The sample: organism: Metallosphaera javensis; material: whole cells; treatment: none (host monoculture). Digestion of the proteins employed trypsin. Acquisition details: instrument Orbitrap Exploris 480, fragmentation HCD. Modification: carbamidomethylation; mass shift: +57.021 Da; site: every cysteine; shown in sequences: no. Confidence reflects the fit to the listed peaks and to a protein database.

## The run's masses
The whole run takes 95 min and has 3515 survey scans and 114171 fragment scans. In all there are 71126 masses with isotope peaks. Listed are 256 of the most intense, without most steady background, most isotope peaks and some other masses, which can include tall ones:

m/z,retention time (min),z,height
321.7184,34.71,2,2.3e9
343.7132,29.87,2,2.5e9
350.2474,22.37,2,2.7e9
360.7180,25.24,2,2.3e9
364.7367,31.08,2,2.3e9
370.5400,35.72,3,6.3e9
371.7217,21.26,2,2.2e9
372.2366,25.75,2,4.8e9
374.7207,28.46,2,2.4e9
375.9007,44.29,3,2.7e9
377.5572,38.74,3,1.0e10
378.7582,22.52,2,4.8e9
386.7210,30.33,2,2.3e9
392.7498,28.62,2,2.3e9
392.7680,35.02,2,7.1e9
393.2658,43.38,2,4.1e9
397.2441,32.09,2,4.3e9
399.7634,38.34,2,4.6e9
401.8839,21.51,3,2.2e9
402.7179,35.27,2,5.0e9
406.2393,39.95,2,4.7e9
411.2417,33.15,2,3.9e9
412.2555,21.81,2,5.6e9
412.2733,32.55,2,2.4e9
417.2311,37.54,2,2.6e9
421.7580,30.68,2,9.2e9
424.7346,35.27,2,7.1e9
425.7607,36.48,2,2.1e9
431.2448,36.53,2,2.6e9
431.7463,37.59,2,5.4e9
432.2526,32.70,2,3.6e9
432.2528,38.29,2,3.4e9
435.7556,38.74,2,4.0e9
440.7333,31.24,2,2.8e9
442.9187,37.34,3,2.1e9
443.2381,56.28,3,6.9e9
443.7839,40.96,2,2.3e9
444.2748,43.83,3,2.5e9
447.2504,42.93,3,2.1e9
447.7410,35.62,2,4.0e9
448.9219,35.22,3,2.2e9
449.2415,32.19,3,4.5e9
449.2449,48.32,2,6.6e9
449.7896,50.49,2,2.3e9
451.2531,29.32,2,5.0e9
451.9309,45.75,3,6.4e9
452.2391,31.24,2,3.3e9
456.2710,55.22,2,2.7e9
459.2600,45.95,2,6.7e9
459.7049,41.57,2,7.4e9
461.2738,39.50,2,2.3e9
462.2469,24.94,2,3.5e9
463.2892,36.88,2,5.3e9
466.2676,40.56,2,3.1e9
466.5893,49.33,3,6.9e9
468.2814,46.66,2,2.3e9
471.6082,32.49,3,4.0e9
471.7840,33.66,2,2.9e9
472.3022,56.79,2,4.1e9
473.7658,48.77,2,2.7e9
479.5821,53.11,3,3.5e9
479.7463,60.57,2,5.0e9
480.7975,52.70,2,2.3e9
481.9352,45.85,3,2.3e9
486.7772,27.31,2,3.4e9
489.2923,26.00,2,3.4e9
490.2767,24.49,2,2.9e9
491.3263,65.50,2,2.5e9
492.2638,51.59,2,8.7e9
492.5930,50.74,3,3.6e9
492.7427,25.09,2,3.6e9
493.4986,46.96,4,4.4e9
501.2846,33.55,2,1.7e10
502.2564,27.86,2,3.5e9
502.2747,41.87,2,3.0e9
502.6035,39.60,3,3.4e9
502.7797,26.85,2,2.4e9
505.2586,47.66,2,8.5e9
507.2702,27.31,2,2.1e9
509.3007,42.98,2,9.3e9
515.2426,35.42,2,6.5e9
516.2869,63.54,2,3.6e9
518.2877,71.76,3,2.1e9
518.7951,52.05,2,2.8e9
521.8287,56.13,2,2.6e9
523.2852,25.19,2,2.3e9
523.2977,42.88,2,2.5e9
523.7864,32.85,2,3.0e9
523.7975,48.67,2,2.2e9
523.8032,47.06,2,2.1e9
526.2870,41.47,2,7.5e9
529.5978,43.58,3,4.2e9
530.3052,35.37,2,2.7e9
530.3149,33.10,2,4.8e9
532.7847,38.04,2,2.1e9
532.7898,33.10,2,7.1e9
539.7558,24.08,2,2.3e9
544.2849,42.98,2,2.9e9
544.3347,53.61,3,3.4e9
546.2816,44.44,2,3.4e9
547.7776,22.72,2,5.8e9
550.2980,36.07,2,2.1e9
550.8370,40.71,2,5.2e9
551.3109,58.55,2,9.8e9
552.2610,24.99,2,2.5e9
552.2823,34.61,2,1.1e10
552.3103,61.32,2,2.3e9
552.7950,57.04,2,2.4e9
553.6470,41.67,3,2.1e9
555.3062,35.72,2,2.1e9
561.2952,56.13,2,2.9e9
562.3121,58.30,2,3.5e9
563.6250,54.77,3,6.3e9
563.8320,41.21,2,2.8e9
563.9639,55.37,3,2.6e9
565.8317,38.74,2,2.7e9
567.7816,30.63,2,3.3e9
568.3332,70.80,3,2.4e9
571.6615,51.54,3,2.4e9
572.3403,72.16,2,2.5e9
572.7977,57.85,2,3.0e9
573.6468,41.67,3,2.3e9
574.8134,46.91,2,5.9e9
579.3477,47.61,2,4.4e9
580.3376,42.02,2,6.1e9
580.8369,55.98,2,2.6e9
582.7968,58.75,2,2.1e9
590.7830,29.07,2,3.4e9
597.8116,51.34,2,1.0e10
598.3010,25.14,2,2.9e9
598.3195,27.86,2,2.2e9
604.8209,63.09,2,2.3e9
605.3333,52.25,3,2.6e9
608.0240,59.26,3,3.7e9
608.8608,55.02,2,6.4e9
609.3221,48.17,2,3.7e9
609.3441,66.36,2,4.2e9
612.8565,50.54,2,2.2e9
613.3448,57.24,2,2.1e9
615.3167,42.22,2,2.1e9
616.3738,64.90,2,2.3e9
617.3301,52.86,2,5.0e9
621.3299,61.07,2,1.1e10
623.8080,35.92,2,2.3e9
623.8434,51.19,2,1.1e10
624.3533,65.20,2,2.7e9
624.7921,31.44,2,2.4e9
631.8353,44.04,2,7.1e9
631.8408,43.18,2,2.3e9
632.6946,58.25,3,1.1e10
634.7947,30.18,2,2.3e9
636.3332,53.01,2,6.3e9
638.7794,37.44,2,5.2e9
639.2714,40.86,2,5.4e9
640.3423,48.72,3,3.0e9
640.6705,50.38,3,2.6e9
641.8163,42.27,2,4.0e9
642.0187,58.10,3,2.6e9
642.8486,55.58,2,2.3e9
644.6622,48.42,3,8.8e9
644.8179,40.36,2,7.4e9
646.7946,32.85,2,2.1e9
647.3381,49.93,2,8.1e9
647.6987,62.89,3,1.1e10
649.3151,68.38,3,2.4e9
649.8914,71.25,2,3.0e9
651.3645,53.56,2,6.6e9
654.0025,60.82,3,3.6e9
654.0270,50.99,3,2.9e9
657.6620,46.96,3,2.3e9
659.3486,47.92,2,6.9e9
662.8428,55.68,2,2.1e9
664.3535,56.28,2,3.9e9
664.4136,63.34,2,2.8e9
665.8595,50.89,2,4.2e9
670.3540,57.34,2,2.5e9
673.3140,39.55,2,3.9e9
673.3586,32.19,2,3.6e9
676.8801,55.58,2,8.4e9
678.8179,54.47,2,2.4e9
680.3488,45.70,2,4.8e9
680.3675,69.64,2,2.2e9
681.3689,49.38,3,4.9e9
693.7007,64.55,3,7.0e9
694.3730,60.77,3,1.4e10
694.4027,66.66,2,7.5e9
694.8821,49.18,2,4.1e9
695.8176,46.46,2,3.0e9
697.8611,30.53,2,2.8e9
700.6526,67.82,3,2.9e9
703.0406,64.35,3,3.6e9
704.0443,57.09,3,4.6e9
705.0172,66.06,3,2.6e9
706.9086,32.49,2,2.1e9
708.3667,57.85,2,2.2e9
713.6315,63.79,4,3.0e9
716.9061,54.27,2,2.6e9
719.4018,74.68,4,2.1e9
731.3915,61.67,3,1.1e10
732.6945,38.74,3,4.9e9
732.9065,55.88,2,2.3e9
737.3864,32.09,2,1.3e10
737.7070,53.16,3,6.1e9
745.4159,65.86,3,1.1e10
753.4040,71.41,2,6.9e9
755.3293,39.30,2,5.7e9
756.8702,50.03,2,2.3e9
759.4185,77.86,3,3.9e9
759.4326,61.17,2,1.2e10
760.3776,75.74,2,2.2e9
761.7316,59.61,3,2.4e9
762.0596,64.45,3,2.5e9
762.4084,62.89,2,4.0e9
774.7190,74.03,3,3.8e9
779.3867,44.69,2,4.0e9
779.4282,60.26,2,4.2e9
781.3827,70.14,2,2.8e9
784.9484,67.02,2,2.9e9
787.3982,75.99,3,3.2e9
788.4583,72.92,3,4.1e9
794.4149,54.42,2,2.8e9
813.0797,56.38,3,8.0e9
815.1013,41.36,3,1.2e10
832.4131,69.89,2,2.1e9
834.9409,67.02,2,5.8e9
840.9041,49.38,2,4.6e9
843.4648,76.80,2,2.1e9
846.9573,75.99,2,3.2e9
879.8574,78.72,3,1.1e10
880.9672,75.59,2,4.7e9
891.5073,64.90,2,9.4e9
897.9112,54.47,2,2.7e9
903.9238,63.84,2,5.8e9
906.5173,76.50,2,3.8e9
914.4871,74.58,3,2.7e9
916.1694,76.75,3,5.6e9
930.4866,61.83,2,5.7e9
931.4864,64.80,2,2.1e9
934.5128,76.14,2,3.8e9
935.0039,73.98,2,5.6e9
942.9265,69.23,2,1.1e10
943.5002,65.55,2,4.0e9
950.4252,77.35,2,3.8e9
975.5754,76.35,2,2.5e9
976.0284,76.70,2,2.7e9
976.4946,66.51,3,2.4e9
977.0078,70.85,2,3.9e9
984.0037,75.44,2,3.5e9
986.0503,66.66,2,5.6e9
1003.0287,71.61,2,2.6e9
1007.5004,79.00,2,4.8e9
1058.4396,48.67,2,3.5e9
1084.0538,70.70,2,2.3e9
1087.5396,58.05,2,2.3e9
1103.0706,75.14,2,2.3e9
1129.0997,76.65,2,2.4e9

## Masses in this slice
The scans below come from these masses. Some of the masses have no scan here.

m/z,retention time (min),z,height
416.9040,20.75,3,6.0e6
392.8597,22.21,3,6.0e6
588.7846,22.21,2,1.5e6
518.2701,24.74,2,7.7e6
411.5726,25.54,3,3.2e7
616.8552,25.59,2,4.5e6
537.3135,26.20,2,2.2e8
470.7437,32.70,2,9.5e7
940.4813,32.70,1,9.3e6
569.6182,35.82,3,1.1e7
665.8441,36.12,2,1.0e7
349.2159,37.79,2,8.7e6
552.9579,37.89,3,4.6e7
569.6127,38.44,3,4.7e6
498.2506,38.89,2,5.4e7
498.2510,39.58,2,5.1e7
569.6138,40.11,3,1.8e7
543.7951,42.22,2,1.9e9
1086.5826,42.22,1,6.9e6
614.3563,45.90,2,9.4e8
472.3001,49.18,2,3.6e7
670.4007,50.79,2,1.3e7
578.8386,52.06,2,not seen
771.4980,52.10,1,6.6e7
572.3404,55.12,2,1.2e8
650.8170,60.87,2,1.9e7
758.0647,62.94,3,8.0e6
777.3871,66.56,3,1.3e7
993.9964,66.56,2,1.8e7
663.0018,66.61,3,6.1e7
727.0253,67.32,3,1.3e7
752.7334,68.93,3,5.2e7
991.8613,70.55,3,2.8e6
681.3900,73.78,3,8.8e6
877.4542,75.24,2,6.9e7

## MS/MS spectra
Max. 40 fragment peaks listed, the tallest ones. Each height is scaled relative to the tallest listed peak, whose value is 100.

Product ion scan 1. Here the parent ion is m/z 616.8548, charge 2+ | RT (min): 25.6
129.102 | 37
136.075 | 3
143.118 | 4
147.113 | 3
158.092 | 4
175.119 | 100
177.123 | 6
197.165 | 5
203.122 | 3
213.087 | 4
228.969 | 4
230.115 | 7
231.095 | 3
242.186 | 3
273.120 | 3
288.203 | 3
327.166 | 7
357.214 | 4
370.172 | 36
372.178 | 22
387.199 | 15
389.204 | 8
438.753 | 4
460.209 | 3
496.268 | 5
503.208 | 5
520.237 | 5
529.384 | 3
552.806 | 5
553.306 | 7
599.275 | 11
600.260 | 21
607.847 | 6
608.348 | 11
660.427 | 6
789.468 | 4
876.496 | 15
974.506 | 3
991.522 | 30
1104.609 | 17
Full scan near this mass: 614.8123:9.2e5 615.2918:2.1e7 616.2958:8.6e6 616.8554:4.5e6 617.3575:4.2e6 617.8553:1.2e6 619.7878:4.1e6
Best candidate: KLDSEMVK[Methyl]IR - 85%; or other - 15%
Fragment ions:
175.119 → y1
991.522 → y8
1104.609 → y9
876.496 → y7
608.348 → precursor-NH3^2+
553.306 → y9^2+ isotope
607.847 → precursor-H2O^2+
660.427 → y5
496.268 → y8^2+
552.806 → y9^2+
158.092 → y1-NH3
357.214 → b3
438.753 → y7^2+
789.468 → y6
242.186 → b2
974.506 → y8-NH3
288.203 → y2
529.384 → y4

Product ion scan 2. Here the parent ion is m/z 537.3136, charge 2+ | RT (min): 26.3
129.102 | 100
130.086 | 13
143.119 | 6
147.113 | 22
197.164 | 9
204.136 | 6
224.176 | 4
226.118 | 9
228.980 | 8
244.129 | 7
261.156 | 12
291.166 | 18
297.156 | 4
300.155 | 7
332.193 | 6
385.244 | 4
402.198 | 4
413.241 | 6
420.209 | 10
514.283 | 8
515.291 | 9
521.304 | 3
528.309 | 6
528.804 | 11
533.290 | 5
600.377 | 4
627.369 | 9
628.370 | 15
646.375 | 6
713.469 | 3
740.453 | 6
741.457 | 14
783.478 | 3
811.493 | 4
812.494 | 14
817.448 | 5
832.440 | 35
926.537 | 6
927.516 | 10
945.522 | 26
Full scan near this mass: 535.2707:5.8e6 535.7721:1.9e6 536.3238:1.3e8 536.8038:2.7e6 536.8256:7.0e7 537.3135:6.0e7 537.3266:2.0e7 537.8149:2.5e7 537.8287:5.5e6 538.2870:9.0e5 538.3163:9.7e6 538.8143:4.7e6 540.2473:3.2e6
Best candidate: KLGELIESGK - 99%
Fragment ions:
129.102 → y1-H2O
832.440 → y8
945.522 → y9
147.113 → y1
291.166 → y3
628.370 → y6-H2O
130.086 → y1-NH3
528.804 → precursor-NH3^2+
420.209 → y4
927.516 → b9
300.155 → internal LGE
646.375 → y6
204.136 → y2
528.309 → precursor-H2O^2+
413.241 → internal LGEL
533.290 → y5
224.176 → b2-H2O
402.198 → y4-H2O

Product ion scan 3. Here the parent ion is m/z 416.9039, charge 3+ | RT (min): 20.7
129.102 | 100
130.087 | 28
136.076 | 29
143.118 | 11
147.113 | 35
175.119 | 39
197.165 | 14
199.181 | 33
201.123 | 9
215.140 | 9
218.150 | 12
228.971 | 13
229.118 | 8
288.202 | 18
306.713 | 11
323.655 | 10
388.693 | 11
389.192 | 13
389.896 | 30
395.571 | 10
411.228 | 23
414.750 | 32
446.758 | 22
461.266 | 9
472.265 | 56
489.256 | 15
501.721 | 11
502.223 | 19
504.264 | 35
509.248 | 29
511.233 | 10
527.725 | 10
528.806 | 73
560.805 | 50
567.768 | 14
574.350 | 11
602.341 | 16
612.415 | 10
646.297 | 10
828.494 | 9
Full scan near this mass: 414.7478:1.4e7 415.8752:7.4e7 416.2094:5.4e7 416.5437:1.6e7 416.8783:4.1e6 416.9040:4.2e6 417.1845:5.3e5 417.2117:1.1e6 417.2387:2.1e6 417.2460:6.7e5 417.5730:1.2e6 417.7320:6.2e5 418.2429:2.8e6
Against scan 1, the neutral mass is about 15.99 Da heavier. The peaks in common include scan 1's y1 and y2. Moved by the same mass, divided by the ion's charge: scan 1's y8^2+ to 504.264, y9^2+ to 560.805.
Best candidate: KLDSEM[Oxidation]VK[Methyl]IR - 60%; or KLDSE[Methyl]M[Oxidation]VKIR - 20%; or KLD[Methyl]SEM[Oxidation]VKIR - 10%; or other - 10%
Fragment ions for the first candidate:
528.806 → y9-CH4SO^2+
472.265 → y8-CH4SO^2+
560.805 → y9^2+
175.119 → y1
504.264 → y8^2+
411.228 → precursor-NH3^3+
288.202 → y2
612.415 → y5-CH4SO
395.571 → precursor-CH4SO^3+
828.494 → y7-CH4SO

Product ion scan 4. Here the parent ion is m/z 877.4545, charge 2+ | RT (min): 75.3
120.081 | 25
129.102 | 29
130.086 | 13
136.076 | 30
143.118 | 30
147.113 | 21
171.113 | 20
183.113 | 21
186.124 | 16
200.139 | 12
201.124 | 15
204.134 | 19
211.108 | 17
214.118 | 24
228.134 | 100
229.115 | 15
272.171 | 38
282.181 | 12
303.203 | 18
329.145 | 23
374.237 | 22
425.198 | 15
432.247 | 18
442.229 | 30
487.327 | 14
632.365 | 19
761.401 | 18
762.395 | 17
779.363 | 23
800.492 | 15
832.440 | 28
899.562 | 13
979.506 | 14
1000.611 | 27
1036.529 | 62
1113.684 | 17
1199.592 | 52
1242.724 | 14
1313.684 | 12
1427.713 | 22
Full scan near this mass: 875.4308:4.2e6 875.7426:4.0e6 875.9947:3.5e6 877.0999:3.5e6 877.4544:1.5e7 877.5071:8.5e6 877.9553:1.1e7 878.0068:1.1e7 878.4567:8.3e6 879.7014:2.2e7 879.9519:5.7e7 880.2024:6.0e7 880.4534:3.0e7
Best candidate: LNVDLYGFAESLEGVK - 99%
Fragment ions:
228.134 → b2
1036.529 → y10
1199.592 → y11
136.076 → Y immonium
442.229 → b4
129.102 → y1-H2O
832.440 → y8
120.081 → F immonium
214.118 → internal NV
329.145 → internal NVD
1427.713 → y13
147.113 → y1
183.113 → internal SL-H2O
632.365 → y6
761.401 → y7
303.203 → y3
432.247 → y4
211.108 → b2-NH3
186.124 → internal NV-CO
201.124 → internal SL
425.198 → b4-NH3
979.506 → y9
130.086 → y1-NH3
200.139 → a2

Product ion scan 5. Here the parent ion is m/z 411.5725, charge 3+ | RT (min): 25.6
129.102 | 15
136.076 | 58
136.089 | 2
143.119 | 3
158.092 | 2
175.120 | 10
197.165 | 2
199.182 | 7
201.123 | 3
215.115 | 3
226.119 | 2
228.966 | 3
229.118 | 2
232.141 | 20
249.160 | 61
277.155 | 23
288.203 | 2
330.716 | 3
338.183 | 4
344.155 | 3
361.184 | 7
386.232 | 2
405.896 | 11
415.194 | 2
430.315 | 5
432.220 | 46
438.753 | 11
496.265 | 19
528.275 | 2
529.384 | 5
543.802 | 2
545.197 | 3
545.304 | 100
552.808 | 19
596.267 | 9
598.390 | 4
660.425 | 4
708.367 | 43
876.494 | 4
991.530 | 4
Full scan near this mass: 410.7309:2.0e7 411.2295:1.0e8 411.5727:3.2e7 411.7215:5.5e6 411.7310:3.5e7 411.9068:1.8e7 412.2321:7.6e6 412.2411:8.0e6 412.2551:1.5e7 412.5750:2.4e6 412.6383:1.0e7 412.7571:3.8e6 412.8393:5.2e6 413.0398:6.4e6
Same neutral mass as scan 1, at another charge and at about the same time. The peaks in common include scan 1's y2, y4, y5, y7, y7^2+, y8, y8^2+ and y9^2+.
Best candidate: KLDSEMVK[Methyl]IR - 90%
Fragment ions:
552.808 → y9^2+
496.265 → y8^2+
405.896 → precursor-NH3^3+
438.753 → y7^2+
175.120 → y1
430.315 → y3
529.384 → y4
660.425 → y5
876.494 → y7
991.530 → y8
330.716 → y5^2+
344.155 → b6-NH3^2+
288.203 → y2
158.092 → y1-NH3
543.802 → y9-H2O^2+
386.232 → y6-H2O^2+

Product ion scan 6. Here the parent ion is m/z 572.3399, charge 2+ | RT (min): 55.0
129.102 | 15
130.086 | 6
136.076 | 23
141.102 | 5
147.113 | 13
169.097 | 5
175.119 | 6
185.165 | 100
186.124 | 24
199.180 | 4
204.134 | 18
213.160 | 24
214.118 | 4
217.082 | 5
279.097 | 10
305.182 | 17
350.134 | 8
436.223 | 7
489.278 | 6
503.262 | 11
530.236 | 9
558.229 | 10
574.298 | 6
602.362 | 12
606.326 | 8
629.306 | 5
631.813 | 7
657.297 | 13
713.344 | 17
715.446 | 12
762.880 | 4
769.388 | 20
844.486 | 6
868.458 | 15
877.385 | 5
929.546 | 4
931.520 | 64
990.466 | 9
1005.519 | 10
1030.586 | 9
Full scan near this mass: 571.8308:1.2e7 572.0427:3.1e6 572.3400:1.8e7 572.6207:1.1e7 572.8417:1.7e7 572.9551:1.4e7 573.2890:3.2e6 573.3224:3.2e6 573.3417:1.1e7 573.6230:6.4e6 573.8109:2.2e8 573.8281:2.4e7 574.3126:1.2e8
Best candidate: IVSEILNSIR - 99%
Fragment ions:
185.165 → a2
931.520 → y8
213.160 → b2
602.362 → y5
715.446 → y6
1030.586 → y9
489.278 → y4
844.486 → y7
175.119 → y1
217.082 → internal SE

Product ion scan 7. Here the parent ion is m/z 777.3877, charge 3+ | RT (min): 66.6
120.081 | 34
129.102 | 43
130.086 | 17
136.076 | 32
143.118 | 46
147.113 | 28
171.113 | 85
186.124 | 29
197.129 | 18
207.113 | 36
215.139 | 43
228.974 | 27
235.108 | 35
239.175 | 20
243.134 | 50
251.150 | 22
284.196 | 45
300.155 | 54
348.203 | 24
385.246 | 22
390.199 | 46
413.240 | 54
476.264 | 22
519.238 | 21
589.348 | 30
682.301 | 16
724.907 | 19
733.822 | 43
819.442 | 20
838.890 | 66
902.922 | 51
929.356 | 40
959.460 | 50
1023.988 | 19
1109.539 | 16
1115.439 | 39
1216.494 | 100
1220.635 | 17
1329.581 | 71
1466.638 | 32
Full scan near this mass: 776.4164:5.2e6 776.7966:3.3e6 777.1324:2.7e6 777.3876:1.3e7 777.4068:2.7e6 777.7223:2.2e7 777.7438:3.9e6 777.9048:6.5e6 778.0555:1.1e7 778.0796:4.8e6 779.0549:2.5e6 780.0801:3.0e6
Best candidate: LGLEIGAPLHLTWSCYEGGEK - 99%
Fragment ions:
1216.494 → y10
171.113 → b2
1329.581 → y11
838.890 → y14^2+
300.155 → internal GLE
413.240 → b4
902.922 → y16^2+
243.134 → internal LE
959.460 → y17^2+
143.118 → a2
390.199 → y4
284.196 → b3
129.102 → y1-H2O
733.822 → y12^2+
215.139 → internal LT
1115.439 → y9
1466.638 → y12
136.076 → Y immonium
147.113 → y1
348.203 → internal PLH
385.246 → a4
251.150 → internal LH
519.238 → y5
1023.988 → y18^2+
197.129 → internal LT-H2O
130.086 → y1-NH3
682.301 → y6

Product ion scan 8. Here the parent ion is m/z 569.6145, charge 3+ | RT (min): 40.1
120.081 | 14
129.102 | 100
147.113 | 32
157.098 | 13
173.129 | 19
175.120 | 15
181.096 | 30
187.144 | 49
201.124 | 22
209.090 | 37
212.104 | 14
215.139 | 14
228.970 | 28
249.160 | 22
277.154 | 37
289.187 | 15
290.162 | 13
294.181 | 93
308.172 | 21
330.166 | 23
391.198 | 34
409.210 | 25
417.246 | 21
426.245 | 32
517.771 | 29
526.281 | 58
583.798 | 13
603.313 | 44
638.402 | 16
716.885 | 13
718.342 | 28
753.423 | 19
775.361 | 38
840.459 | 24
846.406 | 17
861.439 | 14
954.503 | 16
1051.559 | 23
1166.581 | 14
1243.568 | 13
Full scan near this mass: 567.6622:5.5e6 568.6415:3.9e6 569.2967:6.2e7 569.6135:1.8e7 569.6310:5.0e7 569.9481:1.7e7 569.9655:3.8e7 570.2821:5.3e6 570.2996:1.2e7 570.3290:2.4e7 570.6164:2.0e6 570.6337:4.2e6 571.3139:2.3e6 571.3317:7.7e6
Best candidate: GVGIHPWNAGN[Deamidated]GELER - 99%
Fragment ions:
129.102 → a2
603.313 → y5
775.361 → y7
718.342 → y6
308.172 → internal GIH
417.246 → y3
846.406 → y8
175.120 → y1
861.439 → b8
1243.568 → y11
157.098 → b2

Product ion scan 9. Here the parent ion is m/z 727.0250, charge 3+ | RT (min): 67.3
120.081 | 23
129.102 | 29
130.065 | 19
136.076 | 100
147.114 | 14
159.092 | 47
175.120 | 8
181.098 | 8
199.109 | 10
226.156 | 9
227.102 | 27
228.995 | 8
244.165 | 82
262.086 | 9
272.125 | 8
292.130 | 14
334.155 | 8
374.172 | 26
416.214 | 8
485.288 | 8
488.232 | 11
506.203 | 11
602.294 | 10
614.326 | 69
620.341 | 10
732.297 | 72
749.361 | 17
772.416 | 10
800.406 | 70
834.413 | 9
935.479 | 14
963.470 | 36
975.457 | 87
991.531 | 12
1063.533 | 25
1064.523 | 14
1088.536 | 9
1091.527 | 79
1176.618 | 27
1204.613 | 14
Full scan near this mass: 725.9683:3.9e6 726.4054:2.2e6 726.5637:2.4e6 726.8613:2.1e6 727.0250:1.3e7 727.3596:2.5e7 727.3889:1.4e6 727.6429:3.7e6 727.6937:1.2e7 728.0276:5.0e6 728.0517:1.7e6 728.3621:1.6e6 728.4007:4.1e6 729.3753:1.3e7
Best candidate: none found

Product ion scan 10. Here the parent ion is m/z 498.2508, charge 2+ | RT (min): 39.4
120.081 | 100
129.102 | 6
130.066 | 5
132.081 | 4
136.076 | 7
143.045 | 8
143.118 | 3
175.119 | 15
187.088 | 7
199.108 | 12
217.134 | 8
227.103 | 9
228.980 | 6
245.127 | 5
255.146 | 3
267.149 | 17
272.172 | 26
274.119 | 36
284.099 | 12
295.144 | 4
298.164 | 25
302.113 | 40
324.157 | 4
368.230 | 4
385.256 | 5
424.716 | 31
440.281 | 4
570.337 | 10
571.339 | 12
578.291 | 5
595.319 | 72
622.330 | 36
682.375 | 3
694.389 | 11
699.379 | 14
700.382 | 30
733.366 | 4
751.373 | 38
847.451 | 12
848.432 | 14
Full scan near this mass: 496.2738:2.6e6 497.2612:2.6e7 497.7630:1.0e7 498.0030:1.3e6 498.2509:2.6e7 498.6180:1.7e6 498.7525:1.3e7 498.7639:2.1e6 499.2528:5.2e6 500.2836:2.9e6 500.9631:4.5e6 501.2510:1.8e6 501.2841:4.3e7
Best candidate: FPEGGVSFR - 99%
Fragment ions:
120.081 → F immonium
751.373 → y7
622.330 → y6
424.716 → y8^2+
175.119 → y1
848.432 → y8
217.134 → a2
245.127 → b2
733.366 → y7-H2O

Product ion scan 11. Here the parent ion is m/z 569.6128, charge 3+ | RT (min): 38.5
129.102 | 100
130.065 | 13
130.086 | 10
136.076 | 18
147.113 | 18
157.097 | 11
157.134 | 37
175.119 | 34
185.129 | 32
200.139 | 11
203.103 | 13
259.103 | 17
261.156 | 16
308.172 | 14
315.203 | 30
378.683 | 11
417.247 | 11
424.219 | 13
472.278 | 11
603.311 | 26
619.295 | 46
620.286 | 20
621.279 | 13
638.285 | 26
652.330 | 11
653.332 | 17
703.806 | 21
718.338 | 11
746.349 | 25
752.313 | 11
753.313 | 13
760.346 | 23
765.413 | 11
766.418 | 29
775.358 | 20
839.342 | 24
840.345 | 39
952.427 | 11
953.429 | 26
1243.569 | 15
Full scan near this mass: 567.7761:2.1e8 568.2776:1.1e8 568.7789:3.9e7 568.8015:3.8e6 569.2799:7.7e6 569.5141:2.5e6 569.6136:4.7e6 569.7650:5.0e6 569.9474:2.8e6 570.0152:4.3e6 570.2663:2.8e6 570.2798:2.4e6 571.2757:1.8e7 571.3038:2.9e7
Same precursor as scan 8, but 2 min earlier. The peaks in common include that scan's b2, y1, y3, y5, y6, y7 and y11.
Best candidate: GVGIHPWNAGN[Deamidated]GELER - 90%
Fragment ions:
129.102 → a2
175.119 → y1
603.311 → y5
775.358 → y7
1243.569 → y11
308.172 → internal GIH
417.247 → y3
718.338 → y6
157.097 → b2

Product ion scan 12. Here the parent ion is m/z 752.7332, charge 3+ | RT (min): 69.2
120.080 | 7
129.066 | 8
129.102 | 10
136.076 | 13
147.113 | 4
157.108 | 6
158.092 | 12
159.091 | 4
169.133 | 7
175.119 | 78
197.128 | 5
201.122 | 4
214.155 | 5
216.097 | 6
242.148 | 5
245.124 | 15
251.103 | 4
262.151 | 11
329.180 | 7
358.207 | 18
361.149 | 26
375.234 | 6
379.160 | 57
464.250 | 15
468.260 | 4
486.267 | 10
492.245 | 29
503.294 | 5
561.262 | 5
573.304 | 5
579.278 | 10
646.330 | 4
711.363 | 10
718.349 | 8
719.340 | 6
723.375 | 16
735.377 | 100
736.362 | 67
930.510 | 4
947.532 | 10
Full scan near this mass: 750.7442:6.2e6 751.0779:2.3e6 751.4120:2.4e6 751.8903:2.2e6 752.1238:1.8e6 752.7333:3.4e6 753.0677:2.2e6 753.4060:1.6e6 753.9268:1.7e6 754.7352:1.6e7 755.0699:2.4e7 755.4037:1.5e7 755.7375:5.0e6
Best candidate: SNPVFTSLMGFKPGGATIYLR - 60%; or other - 40%
Fragment ions:
175.119 → y1
723.375 → b14-H2O^2+
136.076 → Y immonium
158.092 → y1-NH3
947.532 → y9
120.080 → F immonium
157.108 → y1-H2O
930.510 → y9-NH3
646.330 → b6

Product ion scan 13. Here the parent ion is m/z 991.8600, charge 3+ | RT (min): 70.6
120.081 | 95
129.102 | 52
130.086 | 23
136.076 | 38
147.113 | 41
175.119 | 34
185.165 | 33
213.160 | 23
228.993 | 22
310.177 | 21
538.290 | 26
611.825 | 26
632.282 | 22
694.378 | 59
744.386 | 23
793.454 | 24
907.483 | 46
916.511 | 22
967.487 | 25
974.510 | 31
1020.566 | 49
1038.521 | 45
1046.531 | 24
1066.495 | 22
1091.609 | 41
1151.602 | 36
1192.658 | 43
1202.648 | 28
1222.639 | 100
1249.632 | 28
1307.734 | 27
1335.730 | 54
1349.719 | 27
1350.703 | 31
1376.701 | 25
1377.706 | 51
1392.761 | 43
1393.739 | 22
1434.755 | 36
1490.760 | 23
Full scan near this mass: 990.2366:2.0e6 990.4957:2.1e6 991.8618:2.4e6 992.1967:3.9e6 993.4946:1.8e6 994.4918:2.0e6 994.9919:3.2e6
Best candidate: VIEQERPDAIAIGFGGQTALNVGVDLYK - 99%
Fragment ions:
1222.639 → b11
120.081 → F immonium
694.378 → y6
1335.730 → b12
129.102 → y1-H2O
1020.566 → y9
907.483 → y8
1038.521 → b9
1192.658 → y11
1392.761 → b13
1091.609 → y10
147.113 → y1
136.076 → Y immonium
1151.602 → b10
1434.755 → y14
185.165 → a2
1307.734 → a12
538.290 → y4
611.825 → b11^2+
967.487 → b8
793.454 → y7
213.160 → b2
130.086 → y1-NH3
310.177 → y2

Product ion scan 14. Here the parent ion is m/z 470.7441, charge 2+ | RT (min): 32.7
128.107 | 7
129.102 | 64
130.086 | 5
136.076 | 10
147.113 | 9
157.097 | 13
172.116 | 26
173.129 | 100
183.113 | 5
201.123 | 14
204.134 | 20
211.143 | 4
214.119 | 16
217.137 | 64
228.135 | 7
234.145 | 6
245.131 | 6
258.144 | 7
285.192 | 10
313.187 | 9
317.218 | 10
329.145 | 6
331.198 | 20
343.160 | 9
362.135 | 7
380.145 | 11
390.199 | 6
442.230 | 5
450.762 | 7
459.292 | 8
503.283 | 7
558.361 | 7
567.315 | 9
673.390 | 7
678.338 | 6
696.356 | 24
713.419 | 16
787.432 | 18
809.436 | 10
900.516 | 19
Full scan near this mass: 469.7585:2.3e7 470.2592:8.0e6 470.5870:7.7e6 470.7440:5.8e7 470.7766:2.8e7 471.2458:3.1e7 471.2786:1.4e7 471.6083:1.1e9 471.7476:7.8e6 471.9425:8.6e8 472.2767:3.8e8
Best candidate: MIESYIGK - 99%
Fragment ions:
129.102 → y1-H2O
217.137 → a2
696.356 → y6
204.134 → y2
380.145 → internal ESY
317.218 → y3
136.076 → Y immonium
809.436 → y7
147.113 → y1
567.315 → y5
362.135 → internal ESY-H2O
245.131 → b2
130.086 → y1-NH3
Probable second peptide in the scan: TVGVGVINDVKPSK, 3+, precursor 471.61. Ions: b2 201.123, y2 234.145, b3 258.144, y3 331.198, y4 459.292, y5 558.361, y6 673.390, y7 787.432, y8 900.516

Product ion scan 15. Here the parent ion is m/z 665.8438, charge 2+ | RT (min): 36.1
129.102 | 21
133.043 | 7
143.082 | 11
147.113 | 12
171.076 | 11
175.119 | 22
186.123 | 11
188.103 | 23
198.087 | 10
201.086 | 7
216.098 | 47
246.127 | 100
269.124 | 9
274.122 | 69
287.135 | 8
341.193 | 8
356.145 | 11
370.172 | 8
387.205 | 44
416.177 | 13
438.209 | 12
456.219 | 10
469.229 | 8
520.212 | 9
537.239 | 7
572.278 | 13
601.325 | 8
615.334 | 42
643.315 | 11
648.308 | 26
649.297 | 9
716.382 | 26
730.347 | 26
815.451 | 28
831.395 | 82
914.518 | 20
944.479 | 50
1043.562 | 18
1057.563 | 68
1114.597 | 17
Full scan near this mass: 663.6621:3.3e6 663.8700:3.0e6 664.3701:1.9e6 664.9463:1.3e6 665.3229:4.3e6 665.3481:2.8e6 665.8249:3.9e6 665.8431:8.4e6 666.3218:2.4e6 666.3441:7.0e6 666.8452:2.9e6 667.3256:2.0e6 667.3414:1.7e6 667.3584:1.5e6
Best candidate: CILITSAGQPDR - 99%
Fragment ions:
246.127 → a2
831.395 → y8
274.122 → b2
1057.563 → y10
944.479 → b9
387.205 → b3
730.347 → y7
175.119 → y1
572.278 → y5
643.315 → y6
370.172 → y3-NH3
133.043 → a1
Probable second peptide in the scan: NTAEVVTPEELK, 2+, precursor 665.35. Ions: y1 147.113, b2 216.098, b3 287.135, b4 416.177, y5 615.334, y6 716.382, y7 815.451, y8 914.518, y9 1043.562, y10 1114.597

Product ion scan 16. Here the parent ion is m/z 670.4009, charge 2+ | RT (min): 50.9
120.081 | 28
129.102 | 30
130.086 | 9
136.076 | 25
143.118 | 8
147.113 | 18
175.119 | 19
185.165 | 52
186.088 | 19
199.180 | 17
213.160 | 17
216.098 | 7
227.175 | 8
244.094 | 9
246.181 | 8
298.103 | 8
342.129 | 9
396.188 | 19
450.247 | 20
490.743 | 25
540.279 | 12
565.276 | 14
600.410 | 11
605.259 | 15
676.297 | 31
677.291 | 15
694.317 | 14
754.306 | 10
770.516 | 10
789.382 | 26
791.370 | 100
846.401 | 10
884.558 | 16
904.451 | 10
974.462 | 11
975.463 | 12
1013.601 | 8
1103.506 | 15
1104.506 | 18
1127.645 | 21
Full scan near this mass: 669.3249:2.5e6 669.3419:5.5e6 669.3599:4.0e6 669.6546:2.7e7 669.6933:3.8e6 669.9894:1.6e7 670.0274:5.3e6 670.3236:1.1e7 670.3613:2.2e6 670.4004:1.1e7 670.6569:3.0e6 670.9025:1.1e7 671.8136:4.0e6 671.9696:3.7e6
Best candidate: VINENGLALAVVK - 99%
Fragment ions:
185.165 → a2
129.102 → y1-H2O
1127.645 → y11
147.113 → y1
213.160 → b2
884.558 → y9
600.410 → y6
770.516 → y8
130.086 → y1-NH3
246.181 → y2
1013.601 → y10

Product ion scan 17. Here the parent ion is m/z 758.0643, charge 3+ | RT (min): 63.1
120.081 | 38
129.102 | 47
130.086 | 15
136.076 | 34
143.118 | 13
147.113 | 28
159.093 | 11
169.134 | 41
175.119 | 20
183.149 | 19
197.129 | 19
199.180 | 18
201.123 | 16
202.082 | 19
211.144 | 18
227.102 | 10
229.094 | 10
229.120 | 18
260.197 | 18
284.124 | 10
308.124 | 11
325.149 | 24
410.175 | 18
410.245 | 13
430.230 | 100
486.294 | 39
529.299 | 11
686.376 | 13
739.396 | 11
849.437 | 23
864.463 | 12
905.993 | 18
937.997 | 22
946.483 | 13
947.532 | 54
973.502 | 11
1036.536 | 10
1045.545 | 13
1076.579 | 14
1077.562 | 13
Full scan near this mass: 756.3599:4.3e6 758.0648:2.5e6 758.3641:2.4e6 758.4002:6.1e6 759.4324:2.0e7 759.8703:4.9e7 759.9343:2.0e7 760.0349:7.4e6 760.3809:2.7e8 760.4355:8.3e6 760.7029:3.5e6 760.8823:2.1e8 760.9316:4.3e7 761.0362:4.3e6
Best candidate: SNPVFTSLM[Oxidation]GFKPGGATIYLR - 90%
Fragment ions:
947.532 → y9
120.081 → F immonium
136.076 → Y immonium
937.997 → y17^2+
175.119 → y1
202.082 → b2
905.993 → y17-CH4SO^2+
864.463 → y16^2+

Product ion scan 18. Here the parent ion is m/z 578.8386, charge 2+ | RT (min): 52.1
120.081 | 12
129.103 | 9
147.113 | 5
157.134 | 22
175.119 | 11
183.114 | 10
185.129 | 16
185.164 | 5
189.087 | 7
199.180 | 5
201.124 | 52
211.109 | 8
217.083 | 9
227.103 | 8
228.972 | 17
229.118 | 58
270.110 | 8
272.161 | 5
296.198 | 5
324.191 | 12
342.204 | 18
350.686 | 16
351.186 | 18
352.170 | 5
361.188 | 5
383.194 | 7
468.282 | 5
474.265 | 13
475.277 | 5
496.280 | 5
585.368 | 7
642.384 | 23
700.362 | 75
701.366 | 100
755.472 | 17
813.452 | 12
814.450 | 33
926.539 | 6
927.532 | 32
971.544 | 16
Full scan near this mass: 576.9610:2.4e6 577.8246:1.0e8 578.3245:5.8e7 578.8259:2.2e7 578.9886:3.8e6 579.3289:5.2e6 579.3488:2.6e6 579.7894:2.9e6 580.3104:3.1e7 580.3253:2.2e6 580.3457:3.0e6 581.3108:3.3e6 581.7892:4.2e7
Best candidate: unknown

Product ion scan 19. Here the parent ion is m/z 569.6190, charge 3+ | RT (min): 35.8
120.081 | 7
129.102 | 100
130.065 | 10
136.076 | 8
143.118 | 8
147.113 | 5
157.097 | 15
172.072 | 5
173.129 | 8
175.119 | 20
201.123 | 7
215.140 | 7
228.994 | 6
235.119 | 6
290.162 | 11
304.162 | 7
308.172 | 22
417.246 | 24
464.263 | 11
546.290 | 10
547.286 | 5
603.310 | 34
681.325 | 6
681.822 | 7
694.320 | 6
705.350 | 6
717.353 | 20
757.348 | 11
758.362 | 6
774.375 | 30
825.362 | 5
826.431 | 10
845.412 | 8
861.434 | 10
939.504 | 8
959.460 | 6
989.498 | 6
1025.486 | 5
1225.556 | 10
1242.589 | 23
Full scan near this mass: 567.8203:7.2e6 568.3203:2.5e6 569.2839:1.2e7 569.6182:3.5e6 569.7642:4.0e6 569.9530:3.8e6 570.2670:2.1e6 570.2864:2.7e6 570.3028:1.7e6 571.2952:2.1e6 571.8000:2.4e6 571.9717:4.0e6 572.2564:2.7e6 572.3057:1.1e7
Best candidate: GVGIHPWNAGNGELER selected as M+1 - 99%
Fragment ions:
129.102 → a2
603.310 → y5
774.375 → y7
417.246 → y3
1242.589 → y11
308.172 → internal GIH
175.119 → y1
717.353 → y6
157.097 → b2
464.263 → b5
757.348 → y7-NH3
861.434 → b8
546.290 → y4
1225.556 → y11-NH3
845.412 → y8
304.162 → y2
681.822 → y12-H2O^2+ isotope
989.498 → b10
681.325 → y12-H2O^2+
235.119 → internal HP
959.460 → y9
172.072 → internal GN

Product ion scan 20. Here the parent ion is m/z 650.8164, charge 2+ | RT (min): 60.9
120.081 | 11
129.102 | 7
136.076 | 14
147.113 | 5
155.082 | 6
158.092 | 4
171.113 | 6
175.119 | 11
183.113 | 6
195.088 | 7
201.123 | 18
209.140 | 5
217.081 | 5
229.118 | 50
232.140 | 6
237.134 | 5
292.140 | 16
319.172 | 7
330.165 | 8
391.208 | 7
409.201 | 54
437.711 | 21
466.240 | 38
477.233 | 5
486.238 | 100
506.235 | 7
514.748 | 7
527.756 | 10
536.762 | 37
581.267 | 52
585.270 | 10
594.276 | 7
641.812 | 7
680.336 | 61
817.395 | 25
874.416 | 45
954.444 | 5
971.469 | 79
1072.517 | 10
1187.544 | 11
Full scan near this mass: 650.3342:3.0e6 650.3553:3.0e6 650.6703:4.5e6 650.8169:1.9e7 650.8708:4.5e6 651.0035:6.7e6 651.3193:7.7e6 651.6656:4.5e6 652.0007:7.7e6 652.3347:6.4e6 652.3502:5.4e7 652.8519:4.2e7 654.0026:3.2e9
Best candidate: IDTPGHVDFSGR - 99%
Fragment ions:
486.238 → y9^2+
971.469 → y9
680.336 → y6
409.201 → y7^2+
581.267 → y5
229.118 → b2
874.416 → y8
466.240 → y4
536.762 → y10^2+
817.395 → y7
437.711 → y8^2+
201.123 → a2
292.140 → internal PGH
120.081 → F immonium
1187.544 → y11
175.119 → y1
1072.517 → y10
585.270 → y11-H2O^2+
527.756 → y10-H2O^2+
330.165 → b3
195.088 → internal GH
594.276 → y11^2+
641.812 → precursor-H2O^2+
506.235 → internal PGHVD
391.208 → internal PGHV
319.172 → y3
155.082 → internal PG
232.140 → y2
209.140 → internal HV-CO
477.233 → y9-H2O^2+
237.134 → internal HV
954.444 → y9-NH3
217.081 → internal DT
158.092 → y1-NH3

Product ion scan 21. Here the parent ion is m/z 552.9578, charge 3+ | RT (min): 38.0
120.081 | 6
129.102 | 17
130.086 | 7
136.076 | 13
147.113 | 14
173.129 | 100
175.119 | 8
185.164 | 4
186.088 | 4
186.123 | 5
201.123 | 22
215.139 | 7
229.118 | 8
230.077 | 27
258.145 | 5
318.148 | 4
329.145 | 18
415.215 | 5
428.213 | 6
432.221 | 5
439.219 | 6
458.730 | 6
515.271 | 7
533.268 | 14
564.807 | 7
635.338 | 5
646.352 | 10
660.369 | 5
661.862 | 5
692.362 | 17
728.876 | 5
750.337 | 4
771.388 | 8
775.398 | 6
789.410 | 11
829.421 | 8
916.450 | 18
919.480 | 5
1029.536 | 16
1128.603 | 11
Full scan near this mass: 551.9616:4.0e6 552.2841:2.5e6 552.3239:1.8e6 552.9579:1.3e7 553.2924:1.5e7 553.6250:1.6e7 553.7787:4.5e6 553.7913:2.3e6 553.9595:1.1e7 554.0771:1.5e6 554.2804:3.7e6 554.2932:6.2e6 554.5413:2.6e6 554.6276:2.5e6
Best candidate: unassigned

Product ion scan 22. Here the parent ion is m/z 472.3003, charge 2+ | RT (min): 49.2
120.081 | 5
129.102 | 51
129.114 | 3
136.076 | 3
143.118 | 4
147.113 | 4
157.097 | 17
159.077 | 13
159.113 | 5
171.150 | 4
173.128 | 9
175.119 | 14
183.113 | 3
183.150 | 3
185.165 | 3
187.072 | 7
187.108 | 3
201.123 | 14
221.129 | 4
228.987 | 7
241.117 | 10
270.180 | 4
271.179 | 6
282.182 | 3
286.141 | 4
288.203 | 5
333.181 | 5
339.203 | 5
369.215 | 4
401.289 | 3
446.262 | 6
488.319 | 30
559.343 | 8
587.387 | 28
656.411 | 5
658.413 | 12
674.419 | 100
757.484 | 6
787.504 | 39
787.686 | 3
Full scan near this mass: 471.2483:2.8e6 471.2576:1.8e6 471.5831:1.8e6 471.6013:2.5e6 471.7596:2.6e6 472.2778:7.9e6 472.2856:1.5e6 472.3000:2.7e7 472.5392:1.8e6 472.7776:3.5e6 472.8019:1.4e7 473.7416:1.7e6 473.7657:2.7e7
Best candidate: GVISVSLIR - 99%
Fragment ions:
674.419 → y6
129.102 → a2
787.504 → y7
488.319 → y4
587.387 → y5
157.097 → b2
175.119 → y1
201.123 → internal IS
173.128 → internal IS-CO
271.179 → y2-NH3
159.113 → internal SV-CO
339.203 → b4-H2O
656.411 → y6-H2O
288.203 → y2
270.180 → b3
187.108 → internal SV
183.113 → internal IS-H2O
401.289 → y3
129.114 → R immonium

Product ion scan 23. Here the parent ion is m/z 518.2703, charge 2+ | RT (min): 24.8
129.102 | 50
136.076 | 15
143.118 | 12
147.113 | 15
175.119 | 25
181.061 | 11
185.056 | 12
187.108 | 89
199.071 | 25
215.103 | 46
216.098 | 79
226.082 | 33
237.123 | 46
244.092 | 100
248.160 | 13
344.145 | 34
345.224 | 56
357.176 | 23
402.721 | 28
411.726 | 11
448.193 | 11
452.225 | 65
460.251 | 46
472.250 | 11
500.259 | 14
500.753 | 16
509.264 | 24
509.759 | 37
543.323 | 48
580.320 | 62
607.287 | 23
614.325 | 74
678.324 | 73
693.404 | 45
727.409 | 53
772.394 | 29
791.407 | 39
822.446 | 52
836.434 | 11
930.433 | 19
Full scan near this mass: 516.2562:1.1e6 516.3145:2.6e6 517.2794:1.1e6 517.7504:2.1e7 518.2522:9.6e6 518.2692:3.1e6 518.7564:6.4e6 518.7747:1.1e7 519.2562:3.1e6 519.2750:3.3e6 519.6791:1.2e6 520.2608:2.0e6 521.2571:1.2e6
Best candidate: QAGAHVSHTK - 75%; or other - 25%
Fragment ions:
129.102 → y1-H2O
509.759 → precursor-NH3^2+
509.264 → precursor-H2O^2+
147.113 → y1
248.160 → y2
448.193 → b5-NH3
836.434 → y8
472.250 → y4

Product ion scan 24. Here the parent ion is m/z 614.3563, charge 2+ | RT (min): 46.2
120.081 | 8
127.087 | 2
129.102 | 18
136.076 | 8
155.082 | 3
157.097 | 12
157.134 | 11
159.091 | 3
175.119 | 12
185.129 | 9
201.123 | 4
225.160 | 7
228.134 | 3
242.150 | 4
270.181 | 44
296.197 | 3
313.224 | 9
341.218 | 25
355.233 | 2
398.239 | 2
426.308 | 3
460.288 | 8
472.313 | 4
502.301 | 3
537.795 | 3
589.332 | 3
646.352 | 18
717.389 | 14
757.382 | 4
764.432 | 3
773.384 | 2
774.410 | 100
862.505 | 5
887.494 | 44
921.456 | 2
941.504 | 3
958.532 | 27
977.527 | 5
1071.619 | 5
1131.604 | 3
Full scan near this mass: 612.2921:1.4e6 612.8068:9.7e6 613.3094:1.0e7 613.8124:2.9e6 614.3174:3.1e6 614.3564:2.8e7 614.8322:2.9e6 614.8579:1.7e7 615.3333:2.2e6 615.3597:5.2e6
Best candidate: GVLAIGAGESVVR - 99%
Fragment ions:
774.410 → y8
270.181 → b3
887.494 → y9
958.532 → y10
341.218 → b4
129.102 → a2
646.352 → y6
717.389 → y7
157.097 → b2
175.119 → y1
157.134 → internal LA-CO
185.129 → internal LA
313.224 → a4
460.288 → y4
1071.619 → y11
242.150 → internal AIG
757.382 → y8-NH3
589.332 → y5
941.504 → y10-NH3
355.233 → internal LAIG

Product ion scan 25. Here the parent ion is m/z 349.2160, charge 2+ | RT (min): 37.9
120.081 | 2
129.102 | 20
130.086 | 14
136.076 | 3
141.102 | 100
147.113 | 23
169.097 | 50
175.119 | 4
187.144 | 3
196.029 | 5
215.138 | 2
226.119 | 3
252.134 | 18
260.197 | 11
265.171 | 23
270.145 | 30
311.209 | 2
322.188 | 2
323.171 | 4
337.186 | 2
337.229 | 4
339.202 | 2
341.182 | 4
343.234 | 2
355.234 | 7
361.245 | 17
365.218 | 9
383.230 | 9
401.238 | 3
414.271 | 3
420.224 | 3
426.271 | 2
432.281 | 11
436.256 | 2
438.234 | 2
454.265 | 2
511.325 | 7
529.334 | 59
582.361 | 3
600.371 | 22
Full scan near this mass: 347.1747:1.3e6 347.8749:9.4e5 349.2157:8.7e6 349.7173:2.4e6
Best candidate: PAPATLK - 99%
Fragment ions:
141.102 → a2
529.334 → y5
169.097 → b2
270.145 → internal PAT
265.171 → y5^2+
147.113 → y1
600.371 → y6
129.102 → y1-H2O
252.134 → internal PAT-H2O
361.245 → y3
130.086 → y1-NH3
432.281 → y4
260.197 → y2
383.230 → internal PATL
511.325 → y5-H2O
341.182 → internal APAT
420.224 → b5-H2O
187.144 → internal TL-CO
582.361 → y6-H2O
414.271 → y4-H2O
438.234 → b5
343.234 → y3-H2O
215.138 → internal TL
337.186 → b4

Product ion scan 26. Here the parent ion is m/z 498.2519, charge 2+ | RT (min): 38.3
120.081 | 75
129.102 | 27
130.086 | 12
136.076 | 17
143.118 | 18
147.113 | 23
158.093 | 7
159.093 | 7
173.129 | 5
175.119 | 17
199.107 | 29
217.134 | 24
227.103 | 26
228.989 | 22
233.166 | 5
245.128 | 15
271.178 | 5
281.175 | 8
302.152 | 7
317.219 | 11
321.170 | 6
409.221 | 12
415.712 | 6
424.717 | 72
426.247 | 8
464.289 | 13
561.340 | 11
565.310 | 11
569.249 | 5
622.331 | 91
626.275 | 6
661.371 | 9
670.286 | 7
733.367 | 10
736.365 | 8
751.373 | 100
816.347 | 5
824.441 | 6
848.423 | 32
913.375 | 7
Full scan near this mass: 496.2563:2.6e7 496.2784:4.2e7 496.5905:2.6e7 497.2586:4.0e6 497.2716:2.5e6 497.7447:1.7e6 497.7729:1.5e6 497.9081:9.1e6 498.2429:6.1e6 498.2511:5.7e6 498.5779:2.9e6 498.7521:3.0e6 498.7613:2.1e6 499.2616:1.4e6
Same precursor as scan 10. Shared peaks include scan 10's b2, y1, y6, y7, y8 and y8^2+.
Best candidate: FPEGGVSFR - 99%
Fragment ions:
751.373 → y7
622.331 → y6
120.081 → F immonium
424.717 → y8^2+
848.423 → y8
199.107 → internal PE-CO
227.103 → internal PE
217.134 → a2
175.119 → y1
245.128 → b2
409.221 → y3
565.310 → y5
733.367 → y7-H2O
158.093 → y1-NH3
415.712 → y8-H2O^2+

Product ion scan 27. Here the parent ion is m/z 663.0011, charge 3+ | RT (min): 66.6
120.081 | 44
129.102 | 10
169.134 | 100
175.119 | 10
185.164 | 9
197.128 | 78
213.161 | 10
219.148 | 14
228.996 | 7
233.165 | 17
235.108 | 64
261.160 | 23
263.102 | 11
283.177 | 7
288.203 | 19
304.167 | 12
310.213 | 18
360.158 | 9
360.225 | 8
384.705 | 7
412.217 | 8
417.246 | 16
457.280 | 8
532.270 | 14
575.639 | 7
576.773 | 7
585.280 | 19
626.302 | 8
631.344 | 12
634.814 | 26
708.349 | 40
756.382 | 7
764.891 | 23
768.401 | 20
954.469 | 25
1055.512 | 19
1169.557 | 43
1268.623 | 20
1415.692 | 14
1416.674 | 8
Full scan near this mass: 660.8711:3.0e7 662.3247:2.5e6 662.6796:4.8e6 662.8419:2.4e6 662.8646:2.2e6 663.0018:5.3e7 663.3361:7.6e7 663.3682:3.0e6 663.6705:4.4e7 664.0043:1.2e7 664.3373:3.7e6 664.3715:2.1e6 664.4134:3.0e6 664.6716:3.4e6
Best candidate: DFPVIFVNTGEHVDELR - 99%
Fragment ions:
169.134 → internal PV-CO
197.128 → internal PV
235.108 → a2
120.081 → F immonium
1169.557 → y10
708.349 → y12^2+
634.814 → y11^2+
954.469 → y8
764.891 → y13^2+
261.160 → internal IF
768.401 → y6
1268.623 → y11
585.280 → y10^2+
1055.512 → y9
288.203 → y2
310.213 → internal PVI
233.165 → internal IF-CO
417.246 → y3
1415.692 → y12
532.270 → y4
631.344 → y5
263.102 → b2
213.161 → internal VI
175.119 → y1
360.158 → b3
185.164 → internal VI-CO
626.302 → y11-NH3^2+
360.225 → internal VIF
457.280 → internal FPVI
384.705 → y6^2+
756.382 → y13-NH3^2+
576.773 → y10-NH3^2+
575.639 → y15^3+

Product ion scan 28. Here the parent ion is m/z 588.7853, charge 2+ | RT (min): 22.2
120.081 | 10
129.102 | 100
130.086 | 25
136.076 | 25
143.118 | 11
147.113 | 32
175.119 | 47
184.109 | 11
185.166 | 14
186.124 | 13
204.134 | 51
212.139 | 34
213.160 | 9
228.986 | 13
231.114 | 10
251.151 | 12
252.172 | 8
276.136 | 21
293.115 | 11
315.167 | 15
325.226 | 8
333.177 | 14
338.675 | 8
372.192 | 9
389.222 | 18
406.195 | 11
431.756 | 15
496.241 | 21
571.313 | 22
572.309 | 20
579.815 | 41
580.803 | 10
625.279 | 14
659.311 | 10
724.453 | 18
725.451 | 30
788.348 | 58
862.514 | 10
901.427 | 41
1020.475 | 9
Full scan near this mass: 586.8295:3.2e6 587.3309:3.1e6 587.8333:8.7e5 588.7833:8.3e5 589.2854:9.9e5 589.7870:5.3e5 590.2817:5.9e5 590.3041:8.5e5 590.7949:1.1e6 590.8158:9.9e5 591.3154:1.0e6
Best candidate: M[Oxidation]KLYEYEGK - 99%
Fragment ions:
129.102 → y1-H2O
788.348 → y6
204.134 → y2
901.427 → y7
212.139 → b2-CH4SO
147.113 → y1
136.076 → Y immonium
130.086 → y1-NH3
276.136 → b2
496.241 → y4
389.222 → b3
315.167 → y3-H2O
625.279 → y5
333.177 → y3
186.124 → y2-H2O
293.115 → internal YE
406.195 → internal LYE
372.192 → b3-NH3
325.226 → b3-CH4SO

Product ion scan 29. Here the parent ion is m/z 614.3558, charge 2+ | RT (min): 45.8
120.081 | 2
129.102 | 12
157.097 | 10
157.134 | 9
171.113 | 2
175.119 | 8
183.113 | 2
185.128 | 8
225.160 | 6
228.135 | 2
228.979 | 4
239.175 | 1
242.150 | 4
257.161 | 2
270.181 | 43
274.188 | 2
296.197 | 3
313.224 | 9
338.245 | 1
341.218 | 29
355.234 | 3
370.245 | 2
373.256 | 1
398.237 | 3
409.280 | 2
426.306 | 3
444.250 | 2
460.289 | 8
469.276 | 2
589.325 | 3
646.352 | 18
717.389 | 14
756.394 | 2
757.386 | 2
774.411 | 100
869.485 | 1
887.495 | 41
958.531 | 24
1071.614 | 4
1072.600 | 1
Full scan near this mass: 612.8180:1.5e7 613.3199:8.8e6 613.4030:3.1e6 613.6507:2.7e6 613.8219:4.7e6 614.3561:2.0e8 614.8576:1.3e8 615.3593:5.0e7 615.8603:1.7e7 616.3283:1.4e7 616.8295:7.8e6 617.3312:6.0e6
The same precursor as scan 24 and at about the same time. Recurring here: that scan's y4, y5, y6, y7, y8, y9, y10 and y11.
Best candidate: GVLAIGAGESVVR - 99%
Fragment ions:
774.411 → y8
270.181 → b3
887.495 → y9
341.218 → b4
958.531 → y10
646.352 → y6
717.389 → y7
129.102 → a2
157.097 → b2
157.134 → internal LA-CO
313.224 → a4
175.119 → y1
185.128 → internal LA
460.289 → y4
242.150 → internal AIG
1071.614 → y11
589.325 → y5
355.234 → internal LAIG
444.250 → y9^2+
257.161 → y2-NH3
171.113 → internal IG
756.394 → y8-H2O
274.188 → y2
757.386 → y8-NH3
373.256 → y3
869.485 → y9-H2O

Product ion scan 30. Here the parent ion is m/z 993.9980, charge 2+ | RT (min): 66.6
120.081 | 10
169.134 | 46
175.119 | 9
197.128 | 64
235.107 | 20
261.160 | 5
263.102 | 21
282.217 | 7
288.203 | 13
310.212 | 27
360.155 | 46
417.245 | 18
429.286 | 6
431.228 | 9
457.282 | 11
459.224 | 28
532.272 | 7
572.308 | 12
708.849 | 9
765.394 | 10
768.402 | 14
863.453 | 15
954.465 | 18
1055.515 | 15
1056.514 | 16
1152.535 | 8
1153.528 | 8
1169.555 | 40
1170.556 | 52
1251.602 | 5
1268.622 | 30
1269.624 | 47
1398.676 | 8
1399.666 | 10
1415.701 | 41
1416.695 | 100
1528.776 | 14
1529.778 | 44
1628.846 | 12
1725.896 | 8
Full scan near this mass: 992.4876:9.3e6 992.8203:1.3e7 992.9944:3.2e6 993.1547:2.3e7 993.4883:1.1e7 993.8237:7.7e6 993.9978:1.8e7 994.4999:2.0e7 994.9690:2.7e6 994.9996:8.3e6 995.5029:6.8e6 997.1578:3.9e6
The same neutral mass as scan 27, at another charge and at about the same time. Shared peaks include scan 27's y3, y4, y6, y8, y9, y10, y11 and y12.
Best candidate: DFPVIFVNTGEHVDELR - 99%
Fragment ions:
197.128 → internal PV
1170.556 → y10 isotope
169.134 → internal PV-CO
360.155 → b3
1415.701 → y12
1169.555 → y10
1268.622 → y11
459.224 → b4
310.212 → internal PVI
263.102 → b2
235.107 → a2
417.245 → y3
954.465 → y8
1056.514 → y9 isotope
1055.515 → y9
768.402 → y6
1528.776 → y13
288.203 → y2
572.308 → b5
457.282 → internal FPVI
120.081 → F immonium
431.228 → a4
175.119 → y1
1152.535 → y10-NH3
1398.676 → y12-NH3
532.272 → y4
261.160 → internal IF
1251.602 → y11-NH3

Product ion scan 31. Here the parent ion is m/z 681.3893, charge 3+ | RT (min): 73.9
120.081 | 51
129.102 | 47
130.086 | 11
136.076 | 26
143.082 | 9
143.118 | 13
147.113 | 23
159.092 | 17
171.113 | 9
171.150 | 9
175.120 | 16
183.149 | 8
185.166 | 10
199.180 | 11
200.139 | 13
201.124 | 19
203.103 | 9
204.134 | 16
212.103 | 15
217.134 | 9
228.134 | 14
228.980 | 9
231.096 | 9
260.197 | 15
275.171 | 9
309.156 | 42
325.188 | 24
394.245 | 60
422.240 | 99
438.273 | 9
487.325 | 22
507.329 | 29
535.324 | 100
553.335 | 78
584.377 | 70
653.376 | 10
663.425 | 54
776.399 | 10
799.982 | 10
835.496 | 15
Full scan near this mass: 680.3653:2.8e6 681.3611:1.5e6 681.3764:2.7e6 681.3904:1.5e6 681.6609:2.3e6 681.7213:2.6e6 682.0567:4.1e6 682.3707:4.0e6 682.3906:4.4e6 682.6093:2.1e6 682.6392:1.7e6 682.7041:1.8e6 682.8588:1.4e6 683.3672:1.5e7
Best candidate: AATEATTLILRIDDLVAAGK - 90%
Fragment ions:
129.102 → y1-H2O
147.113 → y1
204.134 → y2
835.496 → y16^2+
130.086 → y1-NH3
799.982 → y15^2+
143.082 → b2
275.171 → y3

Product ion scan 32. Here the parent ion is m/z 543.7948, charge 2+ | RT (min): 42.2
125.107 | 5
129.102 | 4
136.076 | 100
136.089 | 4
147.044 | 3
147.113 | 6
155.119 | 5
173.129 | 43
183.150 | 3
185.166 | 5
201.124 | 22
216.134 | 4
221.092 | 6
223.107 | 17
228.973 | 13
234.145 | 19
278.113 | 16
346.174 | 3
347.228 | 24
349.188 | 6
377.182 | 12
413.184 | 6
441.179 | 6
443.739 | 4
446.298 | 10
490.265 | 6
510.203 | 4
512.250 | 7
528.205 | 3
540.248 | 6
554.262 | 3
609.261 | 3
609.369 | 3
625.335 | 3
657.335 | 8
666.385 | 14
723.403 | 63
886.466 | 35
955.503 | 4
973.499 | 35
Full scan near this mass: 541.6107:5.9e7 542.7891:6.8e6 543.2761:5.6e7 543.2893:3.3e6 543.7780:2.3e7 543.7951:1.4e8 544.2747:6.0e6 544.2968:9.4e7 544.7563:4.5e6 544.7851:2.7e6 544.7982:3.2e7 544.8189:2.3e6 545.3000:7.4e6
Best candidate: LSYGGYVLSK - 99%
Fragment ions:
136.076 → Y immonium
723.403 → y7
173.129 → a2
886.466 → y8
973.499 → y9
347.228 → y3
201.124 → b2
234.145 → y2
278.113 → internal YGG
666.385 → y6
377.182 → internal GGYV
446.298 → y4
441.179 → internal YGGY
221.092 → internal YG
147.113 → y1
129.102 → y1-H2O
443.739 → y8^2+
216.134 → y2-H2O
609.369 → y5
346.174 → b3-H2O

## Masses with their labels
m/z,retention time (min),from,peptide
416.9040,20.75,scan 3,KLDSEM[Oxidation]VK[Methyl]IR (site uncertain)
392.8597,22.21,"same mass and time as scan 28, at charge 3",M[Oxidation]KLYEYEGK
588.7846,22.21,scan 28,M[Oxidation]KLYEYEGK
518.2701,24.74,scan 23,QAGAHVSHTK (uncertain)
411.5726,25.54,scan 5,KLDSEMVK[Methyl]IR
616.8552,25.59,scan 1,KLDSEMVK[Methyl]IR
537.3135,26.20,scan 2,KLGELIESGK
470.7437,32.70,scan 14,MIESYIGK
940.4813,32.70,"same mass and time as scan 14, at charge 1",MIESYIGK
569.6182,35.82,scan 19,GVGIHPWNAGNGELER selected as M+1
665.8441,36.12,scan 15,CILITSAGQPDR
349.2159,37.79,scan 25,PAPATLK
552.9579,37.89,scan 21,unassigned
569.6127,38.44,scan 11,GVGIHPWNAGN[Deamidated]GELER
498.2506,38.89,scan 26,FPEGGVSFR
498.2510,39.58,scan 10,FPEGGVSFR
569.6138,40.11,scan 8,GVGIHPWNAGN[Deamidated]GELER
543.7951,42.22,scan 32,LSYGGYVLSK
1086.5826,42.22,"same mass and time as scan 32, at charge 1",LSYGGYVLSK
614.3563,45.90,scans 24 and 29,GVLAIGAGESVVR
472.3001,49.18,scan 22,GVISVSLIR
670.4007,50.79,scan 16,VINENGLALAVVK
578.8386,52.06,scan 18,unassigned
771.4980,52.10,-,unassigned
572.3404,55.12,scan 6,IVSEILNSIR
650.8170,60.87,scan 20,IDTPGHVDFSGR
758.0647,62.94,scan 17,SNPVFTSLM[Oxidation]GFKPGGATIYLR
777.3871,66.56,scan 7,LGLEIGAPLHLTWSCYEGGEK
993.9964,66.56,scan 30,DFPVIFVNTGEHVDELR
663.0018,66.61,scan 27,DFPVIFVNTGEHVDELR
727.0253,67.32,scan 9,unassigned
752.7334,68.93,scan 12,SNPVFTSLMGFKPGGATIYLR (uncertain)
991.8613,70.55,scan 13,VIEQERPDAIAIGFGGQTALNVGVDLYK
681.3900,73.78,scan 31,AATEATTLILRIDDLVAAGK
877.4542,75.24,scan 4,LNVDLYGFAESLEGVK